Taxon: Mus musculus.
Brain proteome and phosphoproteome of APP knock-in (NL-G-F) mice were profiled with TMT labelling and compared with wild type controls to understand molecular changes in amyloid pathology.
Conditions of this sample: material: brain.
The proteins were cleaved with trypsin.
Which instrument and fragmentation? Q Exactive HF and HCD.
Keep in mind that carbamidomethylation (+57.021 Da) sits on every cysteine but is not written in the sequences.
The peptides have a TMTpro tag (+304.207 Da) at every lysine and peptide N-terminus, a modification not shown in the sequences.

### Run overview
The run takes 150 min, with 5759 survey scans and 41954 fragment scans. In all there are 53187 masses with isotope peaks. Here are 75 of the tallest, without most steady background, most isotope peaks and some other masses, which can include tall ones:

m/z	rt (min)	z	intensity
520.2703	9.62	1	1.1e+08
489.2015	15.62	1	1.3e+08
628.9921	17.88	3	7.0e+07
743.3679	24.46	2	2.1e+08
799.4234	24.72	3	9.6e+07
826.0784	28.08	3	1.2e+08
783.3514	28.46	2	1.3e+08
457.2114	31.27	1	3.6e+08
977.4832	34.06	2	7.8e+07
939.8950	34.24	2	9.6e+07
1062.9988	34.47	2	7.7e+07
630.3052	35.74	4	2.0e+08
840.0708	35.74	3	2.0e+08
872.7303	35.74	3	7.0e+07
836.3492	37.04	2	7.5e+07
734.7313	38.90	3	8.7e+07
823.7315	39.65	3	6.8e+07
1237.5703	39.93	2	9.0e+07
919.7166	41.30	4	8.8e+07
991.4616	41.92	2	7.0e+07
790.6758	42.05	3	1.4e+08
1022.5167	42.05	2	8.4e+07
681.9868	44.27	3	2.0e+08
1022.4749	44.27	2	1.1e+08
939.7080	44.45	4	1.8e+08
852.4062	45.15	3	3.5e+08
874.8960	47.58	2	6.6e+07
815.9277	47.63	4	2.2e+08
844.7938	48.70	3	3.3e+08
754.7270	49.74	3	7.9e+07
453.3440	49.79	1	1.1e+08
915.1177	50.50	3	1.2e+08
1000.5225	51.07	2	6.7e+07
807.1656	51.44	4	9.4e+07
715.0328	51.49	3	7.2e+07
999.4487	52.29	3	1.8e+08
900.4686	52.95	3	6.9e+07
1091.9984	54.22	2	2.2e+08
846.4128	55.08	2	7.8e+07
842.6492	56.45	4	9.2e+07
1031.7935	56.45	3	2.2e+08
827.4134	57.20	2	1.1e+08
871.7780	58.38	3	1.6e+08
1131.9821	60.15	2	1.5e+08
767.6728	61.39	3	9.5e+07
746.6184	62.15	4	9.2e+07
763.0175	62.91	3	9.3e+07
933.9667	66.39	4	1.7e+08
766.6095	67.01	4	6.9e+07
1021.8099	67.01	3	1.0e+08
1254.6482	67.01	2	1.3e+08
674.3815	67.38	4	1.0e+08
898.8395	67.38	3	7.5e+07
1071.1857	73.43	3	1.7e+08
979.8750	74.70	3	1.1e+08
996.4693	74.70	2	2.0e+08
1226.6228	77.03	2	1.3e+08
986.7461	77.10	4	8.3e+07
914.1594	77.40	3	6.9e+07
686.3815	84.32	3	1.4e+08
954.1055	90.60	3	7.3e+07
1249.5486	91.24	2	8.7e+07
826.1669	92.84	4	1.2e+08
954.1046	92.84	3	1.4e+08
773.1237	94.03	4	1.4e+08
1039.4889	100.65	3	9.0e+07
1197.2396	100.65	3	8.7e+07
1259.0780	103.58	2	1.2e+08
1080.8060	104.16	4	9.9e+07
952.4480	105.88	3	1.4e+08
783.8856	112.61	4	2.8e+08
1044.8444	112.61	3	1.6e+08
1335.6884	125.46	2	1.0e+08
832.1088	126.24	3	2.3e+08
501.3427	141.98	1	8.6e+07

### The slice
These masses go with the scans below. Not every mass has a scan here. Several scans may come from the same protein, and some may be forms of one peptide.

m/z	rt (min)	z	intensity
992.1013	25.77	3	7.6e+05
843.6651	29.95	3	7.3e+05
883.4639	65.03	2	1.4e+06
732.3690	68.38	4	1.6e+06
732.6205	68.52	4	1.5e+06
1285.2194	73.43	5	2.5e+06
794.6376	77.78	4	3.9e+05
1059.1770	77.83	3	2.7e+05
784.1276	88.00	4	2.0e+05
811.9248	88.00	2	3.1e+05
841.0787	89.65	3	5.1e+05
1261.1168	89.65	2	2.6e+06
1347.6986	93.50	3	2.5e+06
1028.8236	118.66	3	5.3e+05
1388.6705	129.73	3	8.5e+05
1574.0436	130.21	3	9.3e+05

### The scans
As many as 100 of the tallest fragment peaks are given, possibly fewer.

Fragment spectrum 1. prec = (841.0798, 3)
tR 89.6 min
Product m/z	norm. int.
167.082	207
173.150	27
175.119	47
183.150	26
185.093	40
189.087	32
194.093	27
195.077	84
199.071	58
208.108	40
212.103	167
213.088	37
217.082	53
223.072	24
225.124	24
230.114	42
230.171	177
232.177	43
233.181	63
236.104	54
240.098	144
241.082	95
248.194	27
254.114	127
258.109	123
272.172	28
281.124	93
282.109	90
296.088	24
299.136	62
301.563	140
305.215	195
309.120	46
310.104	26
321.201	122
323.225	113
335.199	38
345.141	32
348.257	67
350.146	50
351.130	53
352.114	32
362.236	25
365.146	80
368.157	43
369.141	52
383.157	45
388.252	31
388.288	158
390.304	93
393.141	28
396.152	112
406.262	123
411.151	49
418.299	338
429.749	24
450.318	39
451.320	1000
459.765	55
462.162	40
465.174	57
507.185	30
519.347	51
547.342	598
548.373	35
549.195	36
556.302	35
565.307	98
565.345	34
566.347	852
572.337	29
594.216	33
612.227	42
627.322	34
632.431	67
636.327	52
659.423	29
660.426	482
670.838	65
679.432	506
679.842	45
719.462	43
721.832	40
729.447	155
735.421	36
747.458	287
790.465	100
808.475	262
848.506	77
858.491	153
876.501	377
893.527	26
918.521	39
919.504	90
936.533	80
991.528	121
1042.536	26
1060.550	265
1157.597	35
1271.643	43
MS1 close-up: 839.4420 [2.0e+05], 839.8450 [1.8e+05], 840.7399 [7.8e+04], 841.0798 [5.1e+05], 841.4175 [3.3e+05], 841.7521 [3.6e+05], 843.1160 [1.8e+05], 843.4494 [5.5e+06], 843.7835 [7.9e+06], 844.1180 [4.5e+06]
What each peak is: y1 451.320; y2 566.347; b2 547.342; y3 679.432; b3 660.426; b5 876.501; b1 418.299; b4 747.458; b7-H3PO4 1060.550; y4 808.475; intact tag 305.215; internal-PN 212.103; b4-H2O 729.447; b5-H2O 858.491; internal-EQ-H2O 240.098; internal-EQ 258.109; b6 991.528; y4-H2O 790.465; a1 390.304; internal-PNS-H2O 281.124; y5-NH3 919.504; y5 936.533; a5 848.506; a3 632.431; internal-PNS 299.136; internal-SE-H2O 199.071; y5-H2O²⁺ 459.765; internal-SE 217.082; a2 519.347; b9-H3PO4 1271.643; a4 719.462; internal-EQ-CO 230.114; y5-H2O 918.521; b8-H3PO4 1157.597; internal-SEQ 345.141; internal-SE-CO 189.087
ID: LELSEDS[Phospho]PNSEQELDK
How sure: very high
Protein: Sickle tail protein (Skt, A2AQ25)

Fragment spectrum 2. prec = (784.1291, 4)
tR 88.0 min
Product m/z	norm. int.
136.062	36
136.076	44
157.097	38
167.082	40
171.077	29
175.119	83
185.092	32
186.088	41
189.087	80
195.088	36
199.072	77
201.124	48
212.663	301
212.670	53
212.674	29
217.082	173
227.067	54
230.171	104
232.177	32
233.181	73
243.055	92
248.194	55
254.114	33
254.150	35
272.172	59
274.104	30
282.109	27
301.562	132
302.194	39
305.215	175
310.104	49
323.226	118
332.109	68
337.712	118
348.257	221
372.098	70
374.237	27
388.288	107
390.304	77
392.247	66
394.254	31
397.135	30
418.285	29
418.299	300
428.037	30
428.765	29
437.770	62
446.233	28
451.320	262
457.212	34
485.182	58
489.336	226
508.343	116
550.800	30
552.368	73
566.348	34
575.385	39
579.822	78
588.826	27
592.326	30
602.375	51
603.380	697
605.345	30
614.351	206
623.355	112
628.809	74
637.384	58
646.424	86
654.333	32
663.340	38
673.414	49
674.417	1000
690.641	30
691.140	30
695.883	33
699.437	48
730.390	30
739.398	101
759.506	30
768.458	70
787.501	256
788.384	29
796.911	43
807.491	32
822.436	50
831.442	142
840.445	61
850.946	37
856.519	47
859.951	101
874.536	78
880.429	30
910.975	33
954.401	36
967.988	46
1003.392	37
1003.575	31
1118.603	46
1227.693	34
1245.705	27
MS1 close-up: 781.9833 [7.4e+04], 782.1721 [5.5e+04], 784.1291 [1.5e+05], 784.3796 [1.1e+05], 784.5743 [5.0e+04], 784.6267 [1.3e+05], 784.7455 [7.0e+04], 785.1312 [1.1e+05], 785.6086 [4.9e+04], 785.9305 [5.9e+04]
What each peak is: b4 674.417; b3 603.380; b1 418.299; y1 451.320; b5 787.501; b2 489.336; intact tag 305.215; internal-SE 217.082; y8-H3PO4²⁺ 623.355; a4 646.424; internal-SE-CO 189.087; b6 874.536; internal-SE-H2O 199.072; a1 390.304; y2 552.368; y4-H3PO4 768.458; internal-SED 332.109; y3 699.437; internal-LS 201.124; b6-H2O 856.519; b8 1118.603; immonium Y 136.076; internal-AN 186.088; internal-PS-H2O 167.082; a3 575.385; y8-H2O²⁺ 663.340; internal-PS-CO 157.097; internal-PS 185.092; b7 1003.575; y12-H3PO4²⁺ 880.429; internal-DTG 274.104; a5 759.506; y10-H3PO4²⁺ 788.384; y8-H3PO4 1245.705
ID: LANALSEDTGPSSY[Phospho]PSHRS[Phospho]FTK
How sure: very low
Next best: LANALSEDTGPSS[Phospho]YPSHRS[Phospho]FTK (very low); LANALSEDTGPS[Phospho]SYPSHRS[Phospho]FTK (very low); LANALSEDT[Phospho]GPSSYPSHRS[Phospho]FTK (very low)
Localization is not certain.
Protein: Chemerin-like receptor 1 (Cmklr1, P97468)

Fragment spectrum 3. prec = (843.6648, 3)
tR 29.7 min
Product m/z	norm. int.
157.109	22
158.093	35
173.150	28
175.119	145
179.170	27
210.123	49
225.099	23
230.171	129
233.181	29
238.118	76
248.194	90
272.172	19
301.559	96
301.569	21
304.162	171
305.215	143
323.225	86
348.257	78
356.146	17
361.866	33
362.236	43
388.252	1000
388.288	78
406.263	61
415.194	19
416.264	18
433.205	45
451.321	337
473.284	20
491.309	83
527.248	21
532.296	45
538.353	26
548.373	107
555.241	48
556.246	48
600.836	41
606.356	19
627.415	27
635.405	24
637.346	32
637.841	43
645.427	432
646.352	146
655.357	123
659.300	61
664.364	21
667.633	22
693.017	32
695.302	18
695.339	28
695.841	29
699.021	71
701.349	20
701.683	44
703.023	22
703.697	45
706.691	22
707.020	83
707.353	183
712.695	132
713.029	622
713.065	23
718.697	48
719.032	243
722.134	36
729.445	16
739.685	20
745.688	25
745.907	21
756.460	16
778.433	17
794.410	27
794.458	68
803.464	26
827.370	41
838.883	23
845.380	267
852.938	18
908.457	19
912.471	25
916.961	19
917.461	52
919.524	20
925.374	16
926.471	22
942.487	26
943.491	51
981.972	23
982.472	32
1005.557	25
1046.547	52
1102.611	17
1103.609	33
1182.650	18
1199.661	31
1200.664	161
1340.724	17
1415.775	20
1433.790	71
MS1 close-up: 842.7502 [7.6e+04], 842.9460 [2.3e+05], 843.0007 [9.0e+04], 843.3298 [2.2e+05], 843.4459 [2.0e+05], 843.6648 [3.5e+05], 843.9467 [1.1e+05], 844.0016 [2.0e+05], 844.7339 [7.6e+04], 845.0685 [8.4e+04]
What each peak is: -
ID: none found

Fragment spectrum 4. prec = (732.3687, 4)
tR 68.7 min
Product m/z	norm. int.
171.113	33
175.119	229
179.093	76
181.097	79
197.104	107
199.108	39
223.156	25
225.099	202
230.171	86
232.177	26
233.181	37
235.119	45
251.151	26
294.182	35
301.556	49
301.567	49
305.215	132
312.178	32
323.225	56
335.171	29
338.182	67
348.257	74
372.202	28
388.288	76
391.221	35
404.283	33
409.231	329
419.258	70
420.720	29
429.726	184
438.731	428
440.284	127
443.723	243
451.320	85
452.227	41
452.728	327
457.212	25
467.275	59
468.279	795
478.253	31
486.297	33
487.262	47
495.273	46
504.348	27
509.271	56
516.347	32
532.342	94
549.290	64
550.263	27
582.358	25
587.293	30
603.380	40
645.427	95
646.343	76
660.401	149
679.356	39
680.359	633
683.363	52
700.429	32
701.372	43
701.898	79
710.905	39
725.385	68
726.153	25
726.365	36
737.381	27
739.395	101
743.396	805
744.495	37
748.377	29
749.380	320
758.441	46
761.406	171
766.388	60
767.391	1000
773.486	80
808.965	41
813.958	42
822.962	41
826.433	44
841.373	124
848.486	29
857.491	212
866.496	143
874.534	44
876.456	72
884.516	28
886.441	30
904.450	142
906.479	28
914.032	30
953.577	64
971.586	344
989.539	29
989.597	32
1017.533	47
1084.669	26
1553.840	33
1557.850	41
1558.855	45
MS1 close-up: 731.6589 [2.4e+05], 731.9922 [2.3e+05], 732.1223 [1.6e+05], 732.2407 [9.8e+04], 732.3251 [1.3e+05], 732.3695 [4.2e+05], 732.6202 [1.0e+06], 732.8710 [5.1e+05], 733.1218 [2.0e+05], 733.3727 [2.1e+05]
What each peak is: b4 767.391; y7-H3PO4 743.396; b1 468.279; b3 680.359; y3 409.231; b5²⁺ 452.728; b4-H2O 749.380; b5-H2O²⁺ 443.723; y1 175.119; internal-SH 225.099; b5 904.450; intact tag 305.215; a1 440.284; y7 841.373; internal-SH-CO 197.104; a4 739.395; internal-PT-H2O 181.097; y6-H3PO4 646.343; a5 876.456; internal-SHL 338.182; y5-H3PO4 549.290; b6²⁺ 509.271; b6 1017.533; internal-PH 235.119; internal-PT 199.108; y3-H2O 391.221; internal-LG 171.113; y2 312.178; y4-H3PO4 478.253; b5-H2O 886.441; a6 989.539; y14-H3PO4²⁺ 906.479; y7-H3PO4²⁺ 372.202; internal-PDSHL 550.263; internal-HL 251.151; internal-HL-CO 223.156
ID: YPDSHLPTLGSKT[Phospho]PPAS[Phospho]PHR
How sure: low
Next best: YPDSHLPT[Phospho]LGSKTPPAS[Phospho]PHR (very low); YPDSHLPTLGS[Phospho]KTPPAS[Phospho]PHR (very low)
Localization is not certain.
Protein: Sickle tail protein (Skt, A2AQ25)

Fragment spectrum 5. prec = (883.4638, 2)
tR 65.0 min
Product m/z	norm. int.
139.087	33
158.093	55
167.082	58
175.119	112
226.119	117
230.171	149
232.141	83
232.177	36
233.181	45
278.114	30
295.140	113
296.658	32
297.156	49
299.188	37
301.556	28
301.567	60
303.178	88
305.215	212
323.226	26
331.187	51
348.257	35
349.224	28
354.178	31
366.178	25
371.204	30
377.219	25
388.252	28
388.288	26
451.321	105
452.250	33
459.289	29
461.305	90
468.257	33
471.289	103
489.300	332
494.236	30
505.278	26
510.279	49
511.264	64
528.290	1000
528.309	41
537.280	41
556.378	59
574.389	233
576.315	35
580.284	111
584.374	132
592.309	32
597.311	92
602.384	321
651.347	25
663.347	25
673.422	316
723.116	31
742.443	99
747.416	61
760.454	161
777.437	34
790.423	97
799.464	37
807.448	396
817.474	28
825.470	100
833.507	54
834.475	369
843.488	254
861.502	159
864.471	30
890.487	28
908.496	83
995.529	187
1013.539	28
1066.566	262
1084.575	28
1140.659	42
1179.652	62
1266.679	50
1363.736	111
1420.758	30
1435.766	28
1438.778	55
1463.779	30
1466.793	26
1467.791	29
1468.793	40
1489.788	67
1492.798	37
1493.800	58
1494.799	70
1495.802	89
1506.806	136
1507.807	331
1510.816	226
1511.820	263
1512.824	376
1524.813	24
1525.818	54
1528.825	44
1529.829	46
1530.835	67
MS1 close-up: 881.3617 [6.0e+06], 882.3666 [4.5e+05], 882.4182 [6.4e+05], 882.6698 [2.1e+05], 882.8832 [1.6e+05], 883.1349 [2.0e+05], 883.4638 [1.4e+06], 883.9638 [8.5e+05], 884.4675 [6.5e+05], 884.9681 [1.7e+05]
What each peak is: y5 528.290; y8-H3PO4 807.448; precursor-H3PO4²⁺ 834.475; b2 489.300; b3 602.384; b4 673.422; y11-H3PO4 1066.566; b6-H2O 843.488; a3 574.389; intact tag 305.215; y10-H3PO4 995.529; b5 760.454; b6 861.502; b3-H2O 584.374; internal-PQ 226.119; y1 175.119; b2-H2O 471.289; b5-H2O 742.443; y6-H3PO4 597.311; a2 461.305; y3 303.178; y2 232.141; y9-H3PO4 908.496; y5-NH3 511.264; y12-H3PO4 1179.652; y1-NH3 158.093; a6 833.507; y13-H3PO4 1266.679; internal-PQA 297.156; b9-H3PO4 1140.659; internal-PQAG 354.178
ID: PSIASTPLS[Phospho]PQAGR
How sure: very high
Protein: Sickle tail protein (Skt, A2AQ25)

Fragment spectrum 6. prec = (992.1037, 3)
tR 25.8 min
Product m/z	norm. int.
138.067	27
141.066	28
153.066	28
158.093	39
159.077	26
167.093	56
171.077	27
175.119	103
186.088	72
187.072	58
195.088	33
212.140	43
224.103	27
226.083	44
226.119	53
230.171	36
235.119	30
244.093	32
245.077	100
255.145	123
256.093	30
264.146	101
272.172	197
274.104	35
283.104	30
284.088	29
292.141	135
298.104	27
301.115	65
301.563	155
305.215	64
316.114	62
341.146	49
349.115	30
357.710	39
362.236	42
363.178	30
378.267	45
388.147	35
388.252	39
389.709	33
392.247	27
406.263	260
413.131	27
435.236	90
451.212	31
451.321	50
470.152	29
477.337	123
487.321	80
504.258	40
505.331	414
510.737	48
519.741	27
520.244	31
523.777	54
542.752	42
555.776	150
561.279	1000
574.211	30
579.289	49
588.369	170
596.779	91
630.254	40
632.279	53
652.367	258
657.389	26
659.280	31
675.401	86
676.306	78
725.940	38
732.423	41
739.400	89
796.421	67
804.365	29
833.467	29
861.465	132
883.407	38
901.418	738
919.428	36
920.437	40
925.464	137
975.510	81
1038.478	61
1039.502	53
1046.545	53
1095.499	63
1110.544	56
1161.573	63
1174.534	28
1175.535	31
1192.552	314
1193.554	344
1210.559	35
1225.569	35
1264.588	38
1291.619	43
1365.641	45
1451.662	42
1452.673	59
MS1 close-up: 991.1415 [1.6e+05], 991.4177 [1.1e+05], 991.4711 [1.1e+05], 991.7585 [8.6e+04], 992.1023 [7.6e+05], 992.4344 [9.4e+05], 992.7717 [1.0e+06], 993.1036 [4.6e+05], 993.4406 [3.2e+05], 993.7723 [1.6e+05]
What each peak is: y5-H3PO4 561.279; y8-H3PO4 901.418; b2 505.331; y11-H3PO4 M+1 1193.554; y11-H3PO4 1192.552; b1 406.263; b3 652.367; y2 272.172; b3-CH4SO 588.369; b6 925.464; internal-PGH 292.141; b6-CH4SO 861.465; a2 477.337; y2-NH3 255.145; y1 175.119; internal-DE 245.077; y11-H3PO4²⁺ 596.779; y3 435.236; b4 739.400; b4-CH4SO 675.401; b7-CH4SO 975.510; b2-H2O 487.321; y6-H3PO4 676.306; internal-NA 186.088; b5 796.421; internal-GEN 301.115; intact tag 305.215; b9-CH4SO 1161.573; y10-H3PO4 1095.499; internal-ADE 316.114; y9-H3PO4 1038.478; y14-H3PO4 M+1 1452.673; internal-GE 187.072; internal-GH-CO 167.093; b8 1110.544; b7 1039.502; internal-PGHPQD 632.279; internal-PQ 226.119; b8-CH4SO 1046.545; internal-PQD 341.146; a1 378.267; internal-EN-H2O 226.083; y14-H3PO4 1451.662; b5-CH4SO 732.423; y4-H3PO4 504.258; y1-NH3 158.093; internal-SGE 274.104; internal-SGEN 388.147; b9 1225.569; internal-GH 195.088; internal-EN 244.093; y9-H3PO4²⁺ M+1 520.244; y8-H3PO4²⁺ 451.212; internal-SGE-H2O 256.093; internal-GEN-H2O 283.104; internal-HPQ 363.178; internal-HP 235.119; y7-H3PO4 804.365; internal-AS-H2O 141.066; y9-H3PO4²⁺ 519.741; internal-ADE-H2O 298.104; internal-AS 159.077
ID: TVM[Oxidation]SGENADEASTAPGHPQDGS[Phospho]YPR
How sure: very high
Protein: Potassium voltage-gated channel subfamily A member 1 (Kcna1, P16388)

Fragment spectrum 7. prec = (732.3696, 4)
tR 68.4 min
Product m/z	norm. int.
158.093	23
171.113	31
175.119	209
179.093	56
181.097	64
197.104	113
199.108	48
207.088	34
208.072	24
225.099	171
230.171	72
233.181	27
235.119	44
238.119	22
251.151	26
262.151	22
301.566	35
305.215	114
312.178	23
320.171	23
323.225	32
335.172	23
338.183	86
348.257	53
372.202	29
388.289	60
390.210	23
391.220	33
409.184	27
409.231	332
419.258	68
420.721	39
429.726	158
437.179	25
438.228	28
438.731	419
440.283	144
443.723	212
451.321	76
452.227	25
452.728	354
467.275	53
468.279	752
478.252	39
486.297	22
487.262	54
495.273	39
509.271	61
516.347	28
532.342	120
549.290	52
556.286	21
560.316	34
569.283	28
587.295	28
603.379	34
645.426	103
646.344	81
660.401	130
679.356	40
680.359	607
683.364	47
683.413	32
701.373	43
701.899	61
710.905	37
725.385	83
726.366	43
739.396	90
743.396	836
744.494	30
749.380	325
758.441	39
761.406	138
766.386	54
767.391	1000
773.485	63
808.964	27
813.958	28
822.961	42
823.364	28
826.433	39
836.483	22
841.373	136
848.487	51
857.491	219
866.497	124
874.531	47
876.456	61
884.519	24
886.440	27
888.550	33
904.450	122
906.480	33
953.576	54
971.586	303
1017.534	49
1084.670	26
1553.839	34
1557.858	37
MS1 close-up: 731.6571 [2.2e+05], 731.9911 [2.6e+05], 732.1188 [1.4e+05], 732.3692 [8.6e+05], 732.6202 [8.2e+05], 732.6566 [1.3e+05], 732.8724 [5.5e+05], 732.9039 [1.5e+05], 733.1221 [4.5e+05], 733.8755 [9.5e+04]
What each peak is: b4 767.391; y7-H3PO4 743.396; b1 468.279; b3 680.359; b5²⁺ 452.728; y3 409.231; b4-H2O 749.380; b5-H2O²⁺ 443.723; y1 175.119; internal-SH 225.099; a1 440.283; y7 841.373; b5 904.450; intact tag 305.215; internal-SH-CO 197.104; a4 739.396; internal-SHL 338.183; y6-H3PO4 646.344; internal-PT-H2O 181.097; b6²⁺ 509.271; a5 876.456; y5-H3PO4 549.290; b6 1017.534; internal-PT 199.108; internal-PH 235.119; y4-H3PO4 478.252; internal-SH-H2O 207.088; y3-H2O 391.220; internal-PTLGSK 888.550; y14-H3PO4²⁺ 906.480; internal-LG 171.113; y7-H3PO4²⁺ 372.202; y7-H2O 823.364; b5-H2O 886.440; internal-HL 251.151; internal-PDSH 437.179; internal-SHL-H2O 320.171; y1-NH3 158.093; y2 312.178
ID: YPDSHLPTLGSKT[Phospho]PPAS[Phospho]PHR
How sure: moderate
Next best: YPDSHLPT[Phospho]LGSKTPPAS[Phospho]PHR (very low); YPDSHLPTLGS[Phospho]KTPPAS[Phospho]PHR (very low)
Localization is not certain.
Protein: Sickle tail protein (Skt, A2AQ25)

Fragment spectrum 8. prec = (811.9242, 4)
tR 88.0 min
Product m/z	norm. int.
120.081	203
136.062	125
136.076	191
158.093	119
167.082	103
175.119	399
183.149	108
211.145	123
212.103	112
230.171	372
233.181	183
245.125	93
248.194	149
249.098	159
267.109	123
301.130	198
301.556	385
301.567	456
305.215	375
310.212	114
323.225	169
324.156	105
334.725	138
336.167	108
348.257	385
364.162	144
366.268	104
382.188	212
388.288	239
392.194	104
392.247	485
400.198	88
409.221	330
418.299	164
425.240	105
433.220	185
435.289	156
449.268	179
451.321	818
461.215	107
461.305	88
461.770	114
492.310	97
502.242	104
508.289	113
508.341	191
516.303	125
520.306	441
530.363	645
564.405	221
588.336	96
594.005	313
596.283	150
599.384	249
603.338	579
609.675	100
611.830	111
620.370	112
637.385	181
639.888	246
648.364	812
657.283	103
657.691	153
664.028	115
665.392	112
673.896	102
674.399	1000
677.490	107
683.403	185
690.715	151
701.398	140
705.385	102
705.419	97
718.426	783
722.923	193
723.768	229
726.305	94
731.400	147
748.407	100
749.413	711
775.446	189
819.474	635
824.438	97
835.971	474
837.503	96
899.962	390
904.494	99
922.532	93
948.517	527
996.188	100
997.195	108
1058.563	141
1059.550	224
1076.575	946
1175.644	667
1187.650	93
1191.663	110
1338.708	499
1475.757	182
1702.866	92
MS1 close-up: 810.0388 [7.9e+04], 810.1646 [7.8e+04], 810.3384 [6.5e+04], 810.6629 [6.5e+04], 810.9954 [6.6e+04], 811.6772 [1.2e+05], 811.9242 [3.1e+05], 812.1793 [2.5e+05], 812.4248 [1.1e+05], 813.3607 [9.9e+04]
What each peak is: b8-H3PO4²⁺ 674.399; y9 1076.575; b4 648.364; y6 718.426; b5 749.413; y10 1175.644; internal-PK 530.363; y7 819.474; y8 948.517; y11 1338.708; b1 392.247; b11-H3PO4²⁺ 835.971; b3 520.306; y1 175.119; y15²⁺ 899.962; intact tag 305.215; y3 409.221; b7²⁺ 639.888; y9-NH3 1059.550; immonium F 120.081; internal-HY 301.130; b9-H3PO4²⁺ 722.923; immonium Y 136.076; y12 1475.757; b2 449.268; internal-EH-H2O 249.098; b5-H2O 731.400; internal-PEH 364.162; y9-H2O 1058.563; y6-NH3 701.398; internal-EH 267.109; internal-PL 211.145; y1-NH3 158.093; internal-PLV 310.212; y4 508.289; a4 620.370; internal-PL-CO 183.149; internal-PPEH 461.215; internal-PPE 324.156; y3-NH3 392.194; b12-H3PO4²⁺ 904.494; a3 492.310; y2-NH3 245.125; internal-HYV 400.198
ID: SGAQTPKS[Phospho]PPEHYVQETPLVFSR picked at isotope +1
How sure: very high
Protein: Adenomatous polyposis coli protein (Apc, Q61315)

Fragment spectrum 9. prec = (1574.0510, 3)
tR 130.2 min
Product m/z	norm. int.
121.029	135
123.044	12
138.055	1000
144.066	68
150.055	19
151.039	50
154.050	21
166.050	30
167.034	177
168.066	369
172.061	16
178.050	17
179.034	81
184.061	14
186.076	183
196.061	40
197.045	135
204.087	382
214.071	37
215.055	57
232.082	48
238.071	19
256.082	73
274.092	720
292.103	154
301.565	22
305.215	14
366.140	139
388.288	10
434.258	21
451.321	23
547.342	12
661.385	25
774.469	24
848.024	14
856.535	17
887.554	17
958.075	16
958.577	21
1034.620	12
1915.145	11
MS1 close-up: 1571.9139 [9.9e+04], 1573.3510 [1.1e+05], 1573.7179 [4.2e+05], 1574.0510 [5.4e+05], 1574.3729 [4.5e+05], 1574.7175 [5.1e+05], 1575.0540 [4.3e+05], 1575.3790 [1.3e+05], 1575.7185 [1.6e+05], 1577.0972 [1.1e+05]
What each peak is: oxonium HexNAc fragment 138.055; oxonium NeuAc-H2O 274.092; oxonium HexNAc 204.087; oxonium HexNAc-2H2O 168.066; oxonium HexNAc-H2O 186.076; oxonium NeuAc 292.103; oxonium HexHexNAc 366.140; oxonium HexNAc fragment 144.066; b3 661.385; b4 774.469; y1 451.321; Y1²⁺ M+1 958.577; b1 434.258; Y0²⁺ 856.535; b5 887.554; Y1²⁺ 958.075; intact tag 305.215; b6 1034.620; b2 547.342; Y1 1915.145
ID: ELNILFLNK carrying about 3008 Da of N-glycan of unsettled composition
How sure: high
Protein: Cell adhesion molecule 2 (Cadm2, Q8BLQ9)

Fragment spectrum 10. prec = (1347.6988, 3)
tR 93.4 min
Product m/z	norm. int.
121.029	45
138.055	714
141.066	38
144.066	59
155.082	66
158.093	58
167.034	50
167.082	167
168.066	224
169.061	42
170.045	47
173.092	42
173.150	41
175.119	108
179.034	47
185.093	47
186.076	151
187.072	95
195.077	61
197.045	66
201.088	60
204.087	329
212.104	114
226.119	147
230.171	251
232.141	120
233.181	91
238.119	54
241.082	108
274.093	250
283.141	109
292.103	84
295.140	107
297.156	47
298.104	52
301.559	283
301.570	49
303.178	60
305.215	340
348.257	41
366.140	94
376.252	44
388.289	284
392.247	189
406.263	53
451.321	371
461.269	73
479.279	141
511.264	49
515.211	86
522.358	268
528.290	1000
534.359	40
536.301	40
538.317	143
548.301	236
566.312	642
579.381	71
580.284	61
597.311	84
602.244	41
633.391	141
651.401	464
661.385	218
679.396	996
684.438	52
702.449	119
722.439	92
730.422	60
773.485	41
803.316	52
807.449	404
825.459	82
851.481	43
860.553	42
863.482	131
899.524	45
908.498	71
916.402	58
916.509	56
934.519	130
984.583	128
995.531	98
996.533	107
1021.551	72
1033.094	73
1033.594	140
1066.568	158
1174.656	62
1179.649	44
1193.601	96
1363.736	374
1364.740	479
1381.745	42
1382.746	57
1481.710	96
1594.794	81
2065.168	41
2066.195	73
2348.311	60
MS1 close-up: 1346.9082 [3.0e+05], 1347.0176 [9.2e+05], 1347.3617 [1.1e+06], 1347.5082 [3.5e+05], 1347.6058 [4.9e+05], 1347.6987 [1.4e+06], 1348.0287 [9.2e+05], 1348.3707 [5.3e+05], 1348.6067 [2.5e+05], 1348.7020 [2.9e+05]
What each peak is: y5 528.290; b4 679.396; b3 566.312; y14-H3PO4 M+1 1364.740; a4 651.401; y8-H3PO4 807.449; y14-H3PO4 1363.736; intact tag 305.215; b3-H2O 548.301; b4-H2O 661.385; b1 392.247; internal-PS-H2O 167.082; y11-H3PO4 1066.568; internal-PQ 226.119; a3 538.317; b2 479.279; y18-H3PO4²⁺ M+1 1033.594; b6 863.482; b7 934.519; y2 232.141; internal-PATK 702.449; internal-PN 212.104; internal-PNA 283.141; y1 175.119; y10-H3PO4 M+1 996.533; y10-H3PO4 995.531; b13 1481.710; b10 1193.601; internal-PSASGD 515.211; y6-H3PO4 597.311; b14 1594.794; b2-H2O 461.269; y18-H3PO4²⁺ 1033.094; b8 1021.551; y9-H3PO4 908.498; internal-AT-H2O 155.082; y3 303.178; y1-NH3 158.093; b7-H2O 916.509; y5-NH3 511.264; internal-PQA 297.156; internal-PS 185.093; y12-H3PO4 1179.649; internal-AT 173.092; y18-H3PO4 2065.168; internal-TK 534.359
ID: SSSLPSASGDSSNLPNAPATKPSIASTPLS[Phospho]PQAGR picked at isotope +2
How sure: moderate
Next best: SSSLPSASGDSSNLPNAPATKPSIAST[Phospho]PLSPQAGR picked at isotope +2 (very low)
Localization is not certain.
Protein: Sickle tail protein (Skt, A2AQ25)

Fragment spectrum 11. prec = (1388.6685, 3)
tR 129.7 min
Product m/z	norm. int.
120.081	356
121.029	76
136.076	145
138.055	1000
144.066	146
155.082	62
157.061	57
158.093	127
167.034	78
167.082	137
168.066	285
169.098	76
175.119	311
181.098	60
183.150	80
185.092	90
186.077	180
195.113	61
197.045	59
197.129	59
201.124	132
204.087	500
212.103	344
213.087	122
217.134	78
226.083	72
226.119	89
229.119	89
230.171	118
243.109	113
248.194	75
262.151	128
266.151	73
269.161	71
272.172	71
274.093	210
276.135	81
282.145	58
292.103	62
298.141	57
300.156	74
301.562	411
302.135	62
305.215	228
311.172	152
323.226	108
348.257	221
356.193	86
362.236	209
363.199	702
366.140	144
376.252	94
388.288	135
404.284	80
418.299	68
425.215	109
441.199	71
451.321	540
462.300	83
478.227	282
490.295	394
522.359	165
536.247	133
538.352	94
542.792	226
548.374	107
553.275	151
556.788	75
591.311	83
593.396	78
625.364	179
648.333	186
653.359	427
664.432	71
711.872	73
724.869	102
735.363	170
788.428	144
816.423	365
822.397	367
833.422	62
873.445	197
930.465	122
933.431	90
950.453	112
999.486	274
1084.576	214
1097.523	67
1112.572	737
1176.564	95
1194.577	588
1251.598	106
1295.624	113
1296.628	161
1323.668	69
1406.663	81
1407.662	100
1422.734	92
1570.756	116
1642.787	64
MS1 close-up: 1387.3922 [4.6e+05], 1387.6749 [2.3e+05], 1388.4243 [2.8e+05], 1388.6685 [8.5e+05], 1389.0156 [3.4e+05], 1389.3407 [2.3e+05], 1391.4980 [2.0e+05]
What each peak is: b8-H3PO4 1112.572; y3 363.199; y11 1194.577; b3 653.359; b2 490.295; y8 822.397; b4 816.423; immonium F 120.081; internal-PN 212.103; y1 175.119; y4 478.227; b7-H3PO4 999.486; intact tag 305.215; b1 362.236; b5 873.445; y6 648.333; a3 625.364; y7 735.363; y12 M+1 1296.628; internal-PNV 311.172; internal-PNVNQ 553.275; immonium Y 136.076; a4 788.428; internal-DL-CO 201.124; y2 262.151; y1-NH3 158.093; b6 930.465; y14 1570.756; y12 1295.624; internal-NQ 243.109; y9 950.453; internal-PNVN 425.215; y13-NH3 M+1 1407.662; y11-H2O 1176.564; b11-H3PO4 1422.734; y9-NH3 933.431; internal-DL 229.119; internal-NQI 356.193; y5 591.311; a2 462.300; internal-FQ 276.135; y13-NH3 1406.663; internal-DLA 300.156; b10-H3PO4 1323.668; y10 1097.523; internal-SVD 302.135
ID: GQYYGGS[Phospho]LPNVNQIGSSSVDLAFQTPFQSSGLDTSR picked at isotope +2
How sure: high
Protein: CREB-regulated transcription coactivator 1 (Crtc1, Q68ED7)

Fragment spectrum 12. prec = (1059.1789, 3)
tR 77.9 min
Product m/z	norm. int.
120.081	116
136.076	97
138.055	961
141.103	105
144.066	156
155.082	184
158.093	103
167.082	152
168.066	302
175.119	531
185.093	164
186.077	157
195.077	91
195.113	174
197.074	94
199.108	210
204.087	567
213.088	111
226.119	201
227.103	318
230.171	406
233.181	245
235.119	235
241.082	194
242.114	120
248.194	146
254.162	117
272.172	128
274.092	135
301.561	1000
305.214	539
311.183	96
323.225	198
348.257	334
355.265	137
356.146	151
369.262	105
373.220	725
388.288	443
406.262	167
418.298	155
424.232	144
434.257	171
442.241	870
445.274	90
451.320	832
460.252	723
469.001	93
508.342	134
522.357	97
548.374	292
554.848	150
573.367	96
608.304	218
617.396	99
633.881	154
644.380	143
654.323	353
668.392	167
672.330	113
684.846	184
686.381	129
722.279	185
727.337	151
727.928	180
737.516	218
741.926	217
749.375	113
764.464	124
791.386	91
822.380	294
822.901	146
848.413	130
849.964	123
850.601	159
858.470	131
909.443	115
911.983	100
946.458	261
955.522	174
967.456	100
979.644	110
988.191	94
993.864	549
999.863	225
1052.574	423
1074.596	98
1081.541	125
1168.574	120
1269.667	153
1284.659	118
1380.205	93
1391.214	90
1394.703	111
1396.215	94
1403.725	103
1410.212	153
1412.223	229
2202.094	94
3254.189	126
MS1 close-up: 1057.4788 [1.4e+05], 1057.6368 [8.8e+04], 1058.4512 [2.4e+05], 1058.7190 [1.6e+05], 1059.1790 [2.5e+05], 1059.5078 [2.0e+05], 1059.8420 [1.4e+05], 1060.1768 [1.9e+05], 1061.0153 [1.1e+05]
What each peak is: y4-H3PO4 442.241; y3 373.220; intact tag 305.214; y1 175.119; y6-H3PO4 654.323; b1 737.516; b8-H3PO4²⁺ 741.926; y13-H3PO4²⁺ 684.846; b7-H3PO4²⁺ 668.392; b2 850.601; b6²⁺ 633.881; b18-H3PO4²⁺ 1269.667; b4²⁺ 554.848; y15-H3PO4²⁺ 822.901; y10-H3PO4 1081.541; b10-H3PO4²⁺ 849.964; y11-H3PO4 1168.574; immonium F 120.081; y14-H3PO4²⁺ 749.375; b3 979.644; b1²⁺ 369.262; y1-NH3 158.093
ID: KLEESAS[Phospho]FESLSPSSRPDS[Phospho]PTR
How sure: very low
Next best: KLEESAS[Phospho]FESLSPSS[Phospho]RPDSPTR (very low); KLEESAS[Phospho]FESLSPS[Phospho]SRPDSPTR (very low); KLEESAS[Phospho]FESLS[Phospho]PSSRPDSPTR (very low)
Localization is not certain.
Protein: Adenomatous polyposis coli protein (Apc, Q61315)

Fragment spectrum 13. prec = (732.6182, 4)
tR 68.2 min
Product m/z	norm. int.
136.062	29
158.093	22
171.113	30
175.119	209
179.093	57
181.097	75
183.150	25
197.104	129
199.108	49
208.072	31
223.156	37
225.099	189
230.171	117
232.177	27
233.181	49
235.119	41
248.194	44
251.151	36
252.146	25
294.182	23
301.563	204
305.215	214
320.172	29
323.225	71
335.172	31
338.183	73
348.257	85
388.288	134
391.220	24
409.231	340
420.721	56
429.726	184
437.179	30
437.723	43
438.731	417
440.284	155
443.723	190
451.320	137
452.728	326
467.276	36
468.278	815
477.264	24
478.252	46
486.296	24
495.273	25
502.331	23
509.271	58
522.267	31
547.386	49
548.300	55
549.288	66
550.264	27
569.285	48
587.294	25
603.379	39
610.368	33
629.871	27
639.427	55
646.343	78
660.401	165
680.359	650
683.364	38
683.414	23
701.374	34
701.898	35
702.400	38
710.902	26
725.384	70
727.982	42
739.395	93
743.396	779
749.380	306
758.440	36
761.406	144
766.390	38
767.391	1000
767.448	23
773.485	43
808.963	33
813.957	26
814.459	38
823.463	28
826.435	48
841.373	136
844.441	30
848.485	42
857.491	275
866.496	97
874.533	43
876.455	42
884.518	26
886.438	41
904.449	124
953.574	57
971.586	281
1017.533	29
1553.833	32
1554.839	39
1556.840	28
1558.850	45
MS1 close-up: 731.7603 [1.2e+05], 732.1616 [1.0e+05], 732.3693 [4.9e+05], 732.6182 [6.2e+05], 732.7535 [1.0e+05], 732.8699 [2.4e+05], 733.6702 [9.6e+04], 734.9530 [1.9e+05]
What each peak is: b4 767.391; b1 468.278; y7-H3PO4 743.396; b3 680.359; y3 409.231; b5²⁺ 452.728; b4-H2O 749.380; intact tag 305.215; y1 175.119; b5-H2O²⁺ 443.723; internal-SH 225.099; a1 440.284; y7 841.373; internal-SH-CO 197.104; b5 904.449; a4 739.395; y6-H3PO4 646.343; internal-TP-H2O 181.097; internal-SHL 338.183; y5-H3PO4 549.288; b6²⁺ 509.271; internal-TP 199.108; y4-H3PO4 478.252; a5 876.455; b5-H2O 886.438; internal-PH 235.119; internal-HL-CO 223.156; internal-HL 251.151; y8-H3PO4 844.441; internal-PDSH 437.179; internal-LG 171.113; b6 1017.533; internal-SHL-H2O 320.172; internal-PDSHL 550.264; y11-H3PO4²⁺ 710.902; y3-H2O 391.220; y12-H3PO4²⁺ 767.448; y1-NH3 158.093
ID: YPDSHLPT[Phospho]LGSKTPPAS[Phospho]PHR picked at isotope +1
How sure: high
Protein: Sickle tail protein (Skt, A2AQ25)

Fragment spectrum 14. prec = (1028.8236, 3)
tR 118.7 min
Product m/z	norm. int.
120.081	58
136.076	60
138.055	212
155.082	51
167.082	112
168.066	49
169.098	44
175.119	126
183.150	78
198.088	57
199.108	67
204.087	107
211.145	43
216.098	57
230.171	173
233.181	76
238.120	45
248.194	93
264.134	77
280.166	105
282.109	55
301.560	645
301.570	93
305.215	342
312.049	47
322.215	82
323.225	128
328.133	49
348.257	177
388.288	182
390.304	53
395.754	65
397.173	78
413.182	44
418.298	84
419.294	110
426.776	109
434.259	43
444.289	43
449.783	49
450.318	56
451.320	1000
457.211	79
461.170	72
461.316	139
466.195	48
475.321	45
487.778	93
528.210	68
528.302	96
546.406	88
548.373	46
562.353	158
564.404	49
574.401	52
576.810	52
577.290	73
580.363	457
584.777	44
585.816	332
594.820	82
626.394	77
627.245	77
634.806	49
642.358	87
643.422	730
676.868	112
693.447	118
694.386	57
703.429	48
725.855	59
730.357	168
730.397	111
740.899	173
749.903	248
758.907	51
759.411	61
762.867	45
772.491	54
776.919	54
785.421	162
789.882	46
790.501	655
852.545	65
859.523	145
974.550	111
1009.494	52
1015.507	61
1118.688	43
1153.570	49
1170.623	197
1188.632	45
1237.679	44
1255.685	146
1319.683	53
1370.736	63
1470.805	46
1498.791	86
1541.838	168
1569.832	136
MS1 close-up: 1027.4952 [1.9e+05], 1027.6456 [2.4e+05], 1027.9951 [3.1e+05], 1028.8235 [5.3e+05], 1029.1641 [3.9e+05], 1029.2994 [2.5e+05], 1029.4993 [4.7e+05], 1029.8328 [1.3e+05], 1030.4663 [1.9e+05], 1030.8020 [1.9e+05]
What each peak is: y1 451.320; b3-H3PO4 643.422; y4 790.501; y2 580.363; intact tag 305.215; b7-H3PO4²⁺ 585.816; b10-H3PO4²⁺ 749.903; b7-H3PO4 1170.623; b11-H3PO4²⁺ 785.421; y2-H2O 562.353; y5-H3PO4 859.523; b1 461.316; b11-H3PO4 1569.832; y3 693.447; y6-H3PO4 974.550; b6-H3PO4²⁺ 528.302; y6-H3PO4²⁺ 487.778; a2 546.406; b8-H3PO4²⁺ 642.358; b10-H3PO4 1498.791; b3-H3PO4²⁺ 322.215; internal-PL-CO 183.150; b6²⁺ 577.290; internal-PTM[Oxidation]D 461.170; internal-PWED 528.210; internal-PT 199.108; y4²⁺ 395.754; b9-H3PO4 1370.736; b15-H3PO4²⁺ 1015.507; b9-H2O²⁺ 725.855; internal-SQ-H2O 198.088; internal-SQ 216.098; y4-H2O 772.491; y9-H3PO4 1319.683; b2 574.401; b7²⁺ 634.806; b6 1153.570; b10-H2O²⁺ 789.882; internal-PWE 413.182; internal-AP 169.098; internal-PL 211.145
ID: RLS[Phospho]PWEDLSQAPTM[Oxidation]DS[Phospho]PLEK
How sure: very high
Protein: Phospholipid phosphatase-related protein type 2 (Plppr2, Q8VCY8)

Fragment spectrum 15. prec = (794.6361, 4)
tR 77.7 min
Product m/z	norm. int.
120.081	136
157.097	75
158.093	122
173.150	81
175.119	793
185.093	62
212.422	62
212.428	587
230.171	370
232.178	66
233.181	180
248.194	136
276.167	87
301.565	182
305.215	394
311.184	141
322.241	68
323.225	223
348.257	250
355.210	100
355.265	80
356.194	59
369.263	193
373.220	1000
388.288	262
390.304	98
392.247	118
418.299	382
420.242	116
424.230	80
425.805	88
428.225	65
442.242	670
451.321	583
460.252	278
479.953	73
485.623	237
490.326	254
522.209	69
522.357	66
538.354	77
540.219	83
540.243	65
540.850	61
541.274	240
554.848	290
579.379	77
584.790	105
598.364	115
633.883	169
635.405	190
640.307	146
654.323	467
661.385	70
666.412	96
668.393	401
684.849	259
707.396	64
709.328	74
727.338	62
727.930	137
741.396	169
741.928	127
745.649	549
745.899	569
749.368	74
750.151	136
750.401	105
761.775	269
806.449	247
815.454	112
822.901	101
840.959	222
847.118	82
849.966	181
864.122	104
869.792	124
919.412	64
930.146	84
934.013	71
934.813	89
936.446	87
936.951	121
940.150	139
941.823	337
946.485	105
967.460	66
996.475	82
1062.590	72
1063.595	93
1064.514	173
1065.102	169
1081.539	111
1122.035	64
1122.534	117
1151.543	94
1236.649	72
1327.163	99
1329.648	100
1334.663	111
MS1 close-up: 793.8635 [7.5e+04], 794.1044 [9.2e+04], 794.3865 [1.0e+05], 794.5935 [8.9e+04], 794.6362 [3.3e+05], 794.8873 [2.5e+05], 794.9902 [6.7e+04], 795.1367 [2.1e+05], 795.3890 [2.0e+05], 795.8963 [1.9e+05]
What each peak is: y3 373.220; y1 175.119; y4-H3PO4 442.242; y6-H3PO4 654.323; b7-H3PO4²⁺ 668.393; intact tag 305.215; b4²⁺ 554.848; y13-H3PO4²⁺ 684.849; b3²⁺ 490.326; b9-H3PO4²⁺ 806.449; y10-H3PO4²⁺ 541.274; b1²⁺ 369.263; b10-H3PO4²⁺ 849.966; b6²⁺ 633.883; internal-PSSRPD 640.307; immonium F 120.081; b8-H3PO4²⁺ 741.928; y1-NH3 158.093; b5²⁺ 598.364; y10-H3PO4 1081.539; b11-H2O²⁺ 946.485; y11-H3PO4²⁺ 584.790; y15-H3PO4²⁺ 822.901; y3-H2O 355.210; b2²⁺ 425.805; y2 276.167; y4 540.219; y14-H3PO4²⁺ 749.368; y4-H2O 522.209; b20³⁺ 967.460; internal-PSSR 428.225; y3-NH3 356.194
ID: KLEESAS[Phospho]FESLSPSSRPDS[Phospho]PTR
How sure: very high
Protein: Adenomatous polyposis coli protein (Apc, Q61315)

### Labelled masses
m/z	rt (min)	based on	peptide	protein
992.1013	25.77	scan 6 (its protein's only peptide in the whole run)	TVM[Oxidation]SGENADEASTAPGHPQDGS[Phospho]YPR	Kcna1 (rests on one peptide)
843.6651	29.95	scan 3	unassigned	-
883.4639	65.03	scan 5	PSIASTPLS[Phospho]PQAGR	Skt
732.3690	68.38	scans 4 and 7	YPDSHLPTLGSKT[Phospho]PPAS[Phospho]PHR (site uncertain)	Skt
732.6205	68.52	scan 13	YPDSHLPT[Phospho]LGSKTPPAS[Phospho]PHR picked at isotope +1	Skt
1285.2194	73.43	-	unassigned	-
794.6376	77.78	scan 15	KLEESAS[Phospho]FESLSPSSRPDS[Phospho]PTR	Apc
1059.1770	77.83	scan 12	KLEESAS[Phospho]FESLSPSSRPDS[Phospho]PTR (site uncertain)	Apc
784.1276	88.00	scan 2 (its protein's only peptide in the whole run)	LANALSEDTGPSSY[Phospho]PSHRS[Phospho]FTK (site uncertain)	Cmklr1 (rests on one peptide)
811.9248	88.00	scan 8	SGAQTPKS[Phospho]PPEHYVQETPLVFSR picked at isotope +1	Apc
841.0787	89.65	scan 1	LELSEDS[Phospho]PNSEQELDK	Skt
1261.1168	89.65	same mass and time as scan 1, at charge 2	LELSEDS[Phospho]PNSEQELDK	Skt
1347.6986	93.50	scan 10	SSSLPSASGDSSNLPNAPATKPSIASTPLS[Phospho]PQAGR picked at isotope +2 (site uncertain)	Skt
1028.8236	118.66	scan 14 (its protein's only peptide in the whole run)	RLS[Phospho]PWEDLSQAPTM[Oxidation]DS[Phospho]PLEK	Plppr2 (rests on one peptide)
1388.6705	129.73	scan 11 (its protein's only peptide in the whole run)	GQYYGGS[Phospho]LPNVNQIGSSSVDLAFQTPFQSSGLDTSR picked at isotope +2	Crtc1 (rests on one peptide)
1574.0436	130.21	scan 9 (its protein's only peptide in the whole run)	ELNILFLNK with an N-glycan of about 3008 Da, composition not settled	Cadm2 (rests on one peptide)

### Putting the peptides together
- Scans 1, 4, 5, 7, 10 and 13: 4 peptides of Sickle tail protein (Skt, A2AQ25). These scans cover residues 458-477, 1029-1044 and 1814-1848 of its 1946 residues.
- Scans 8, 12 and 15: 2 peptides of Adenomatous polyposis coli protein (Apc, Q61315). These scans cover residues 1363-1385 and 2455-2476 of its 2845 residues.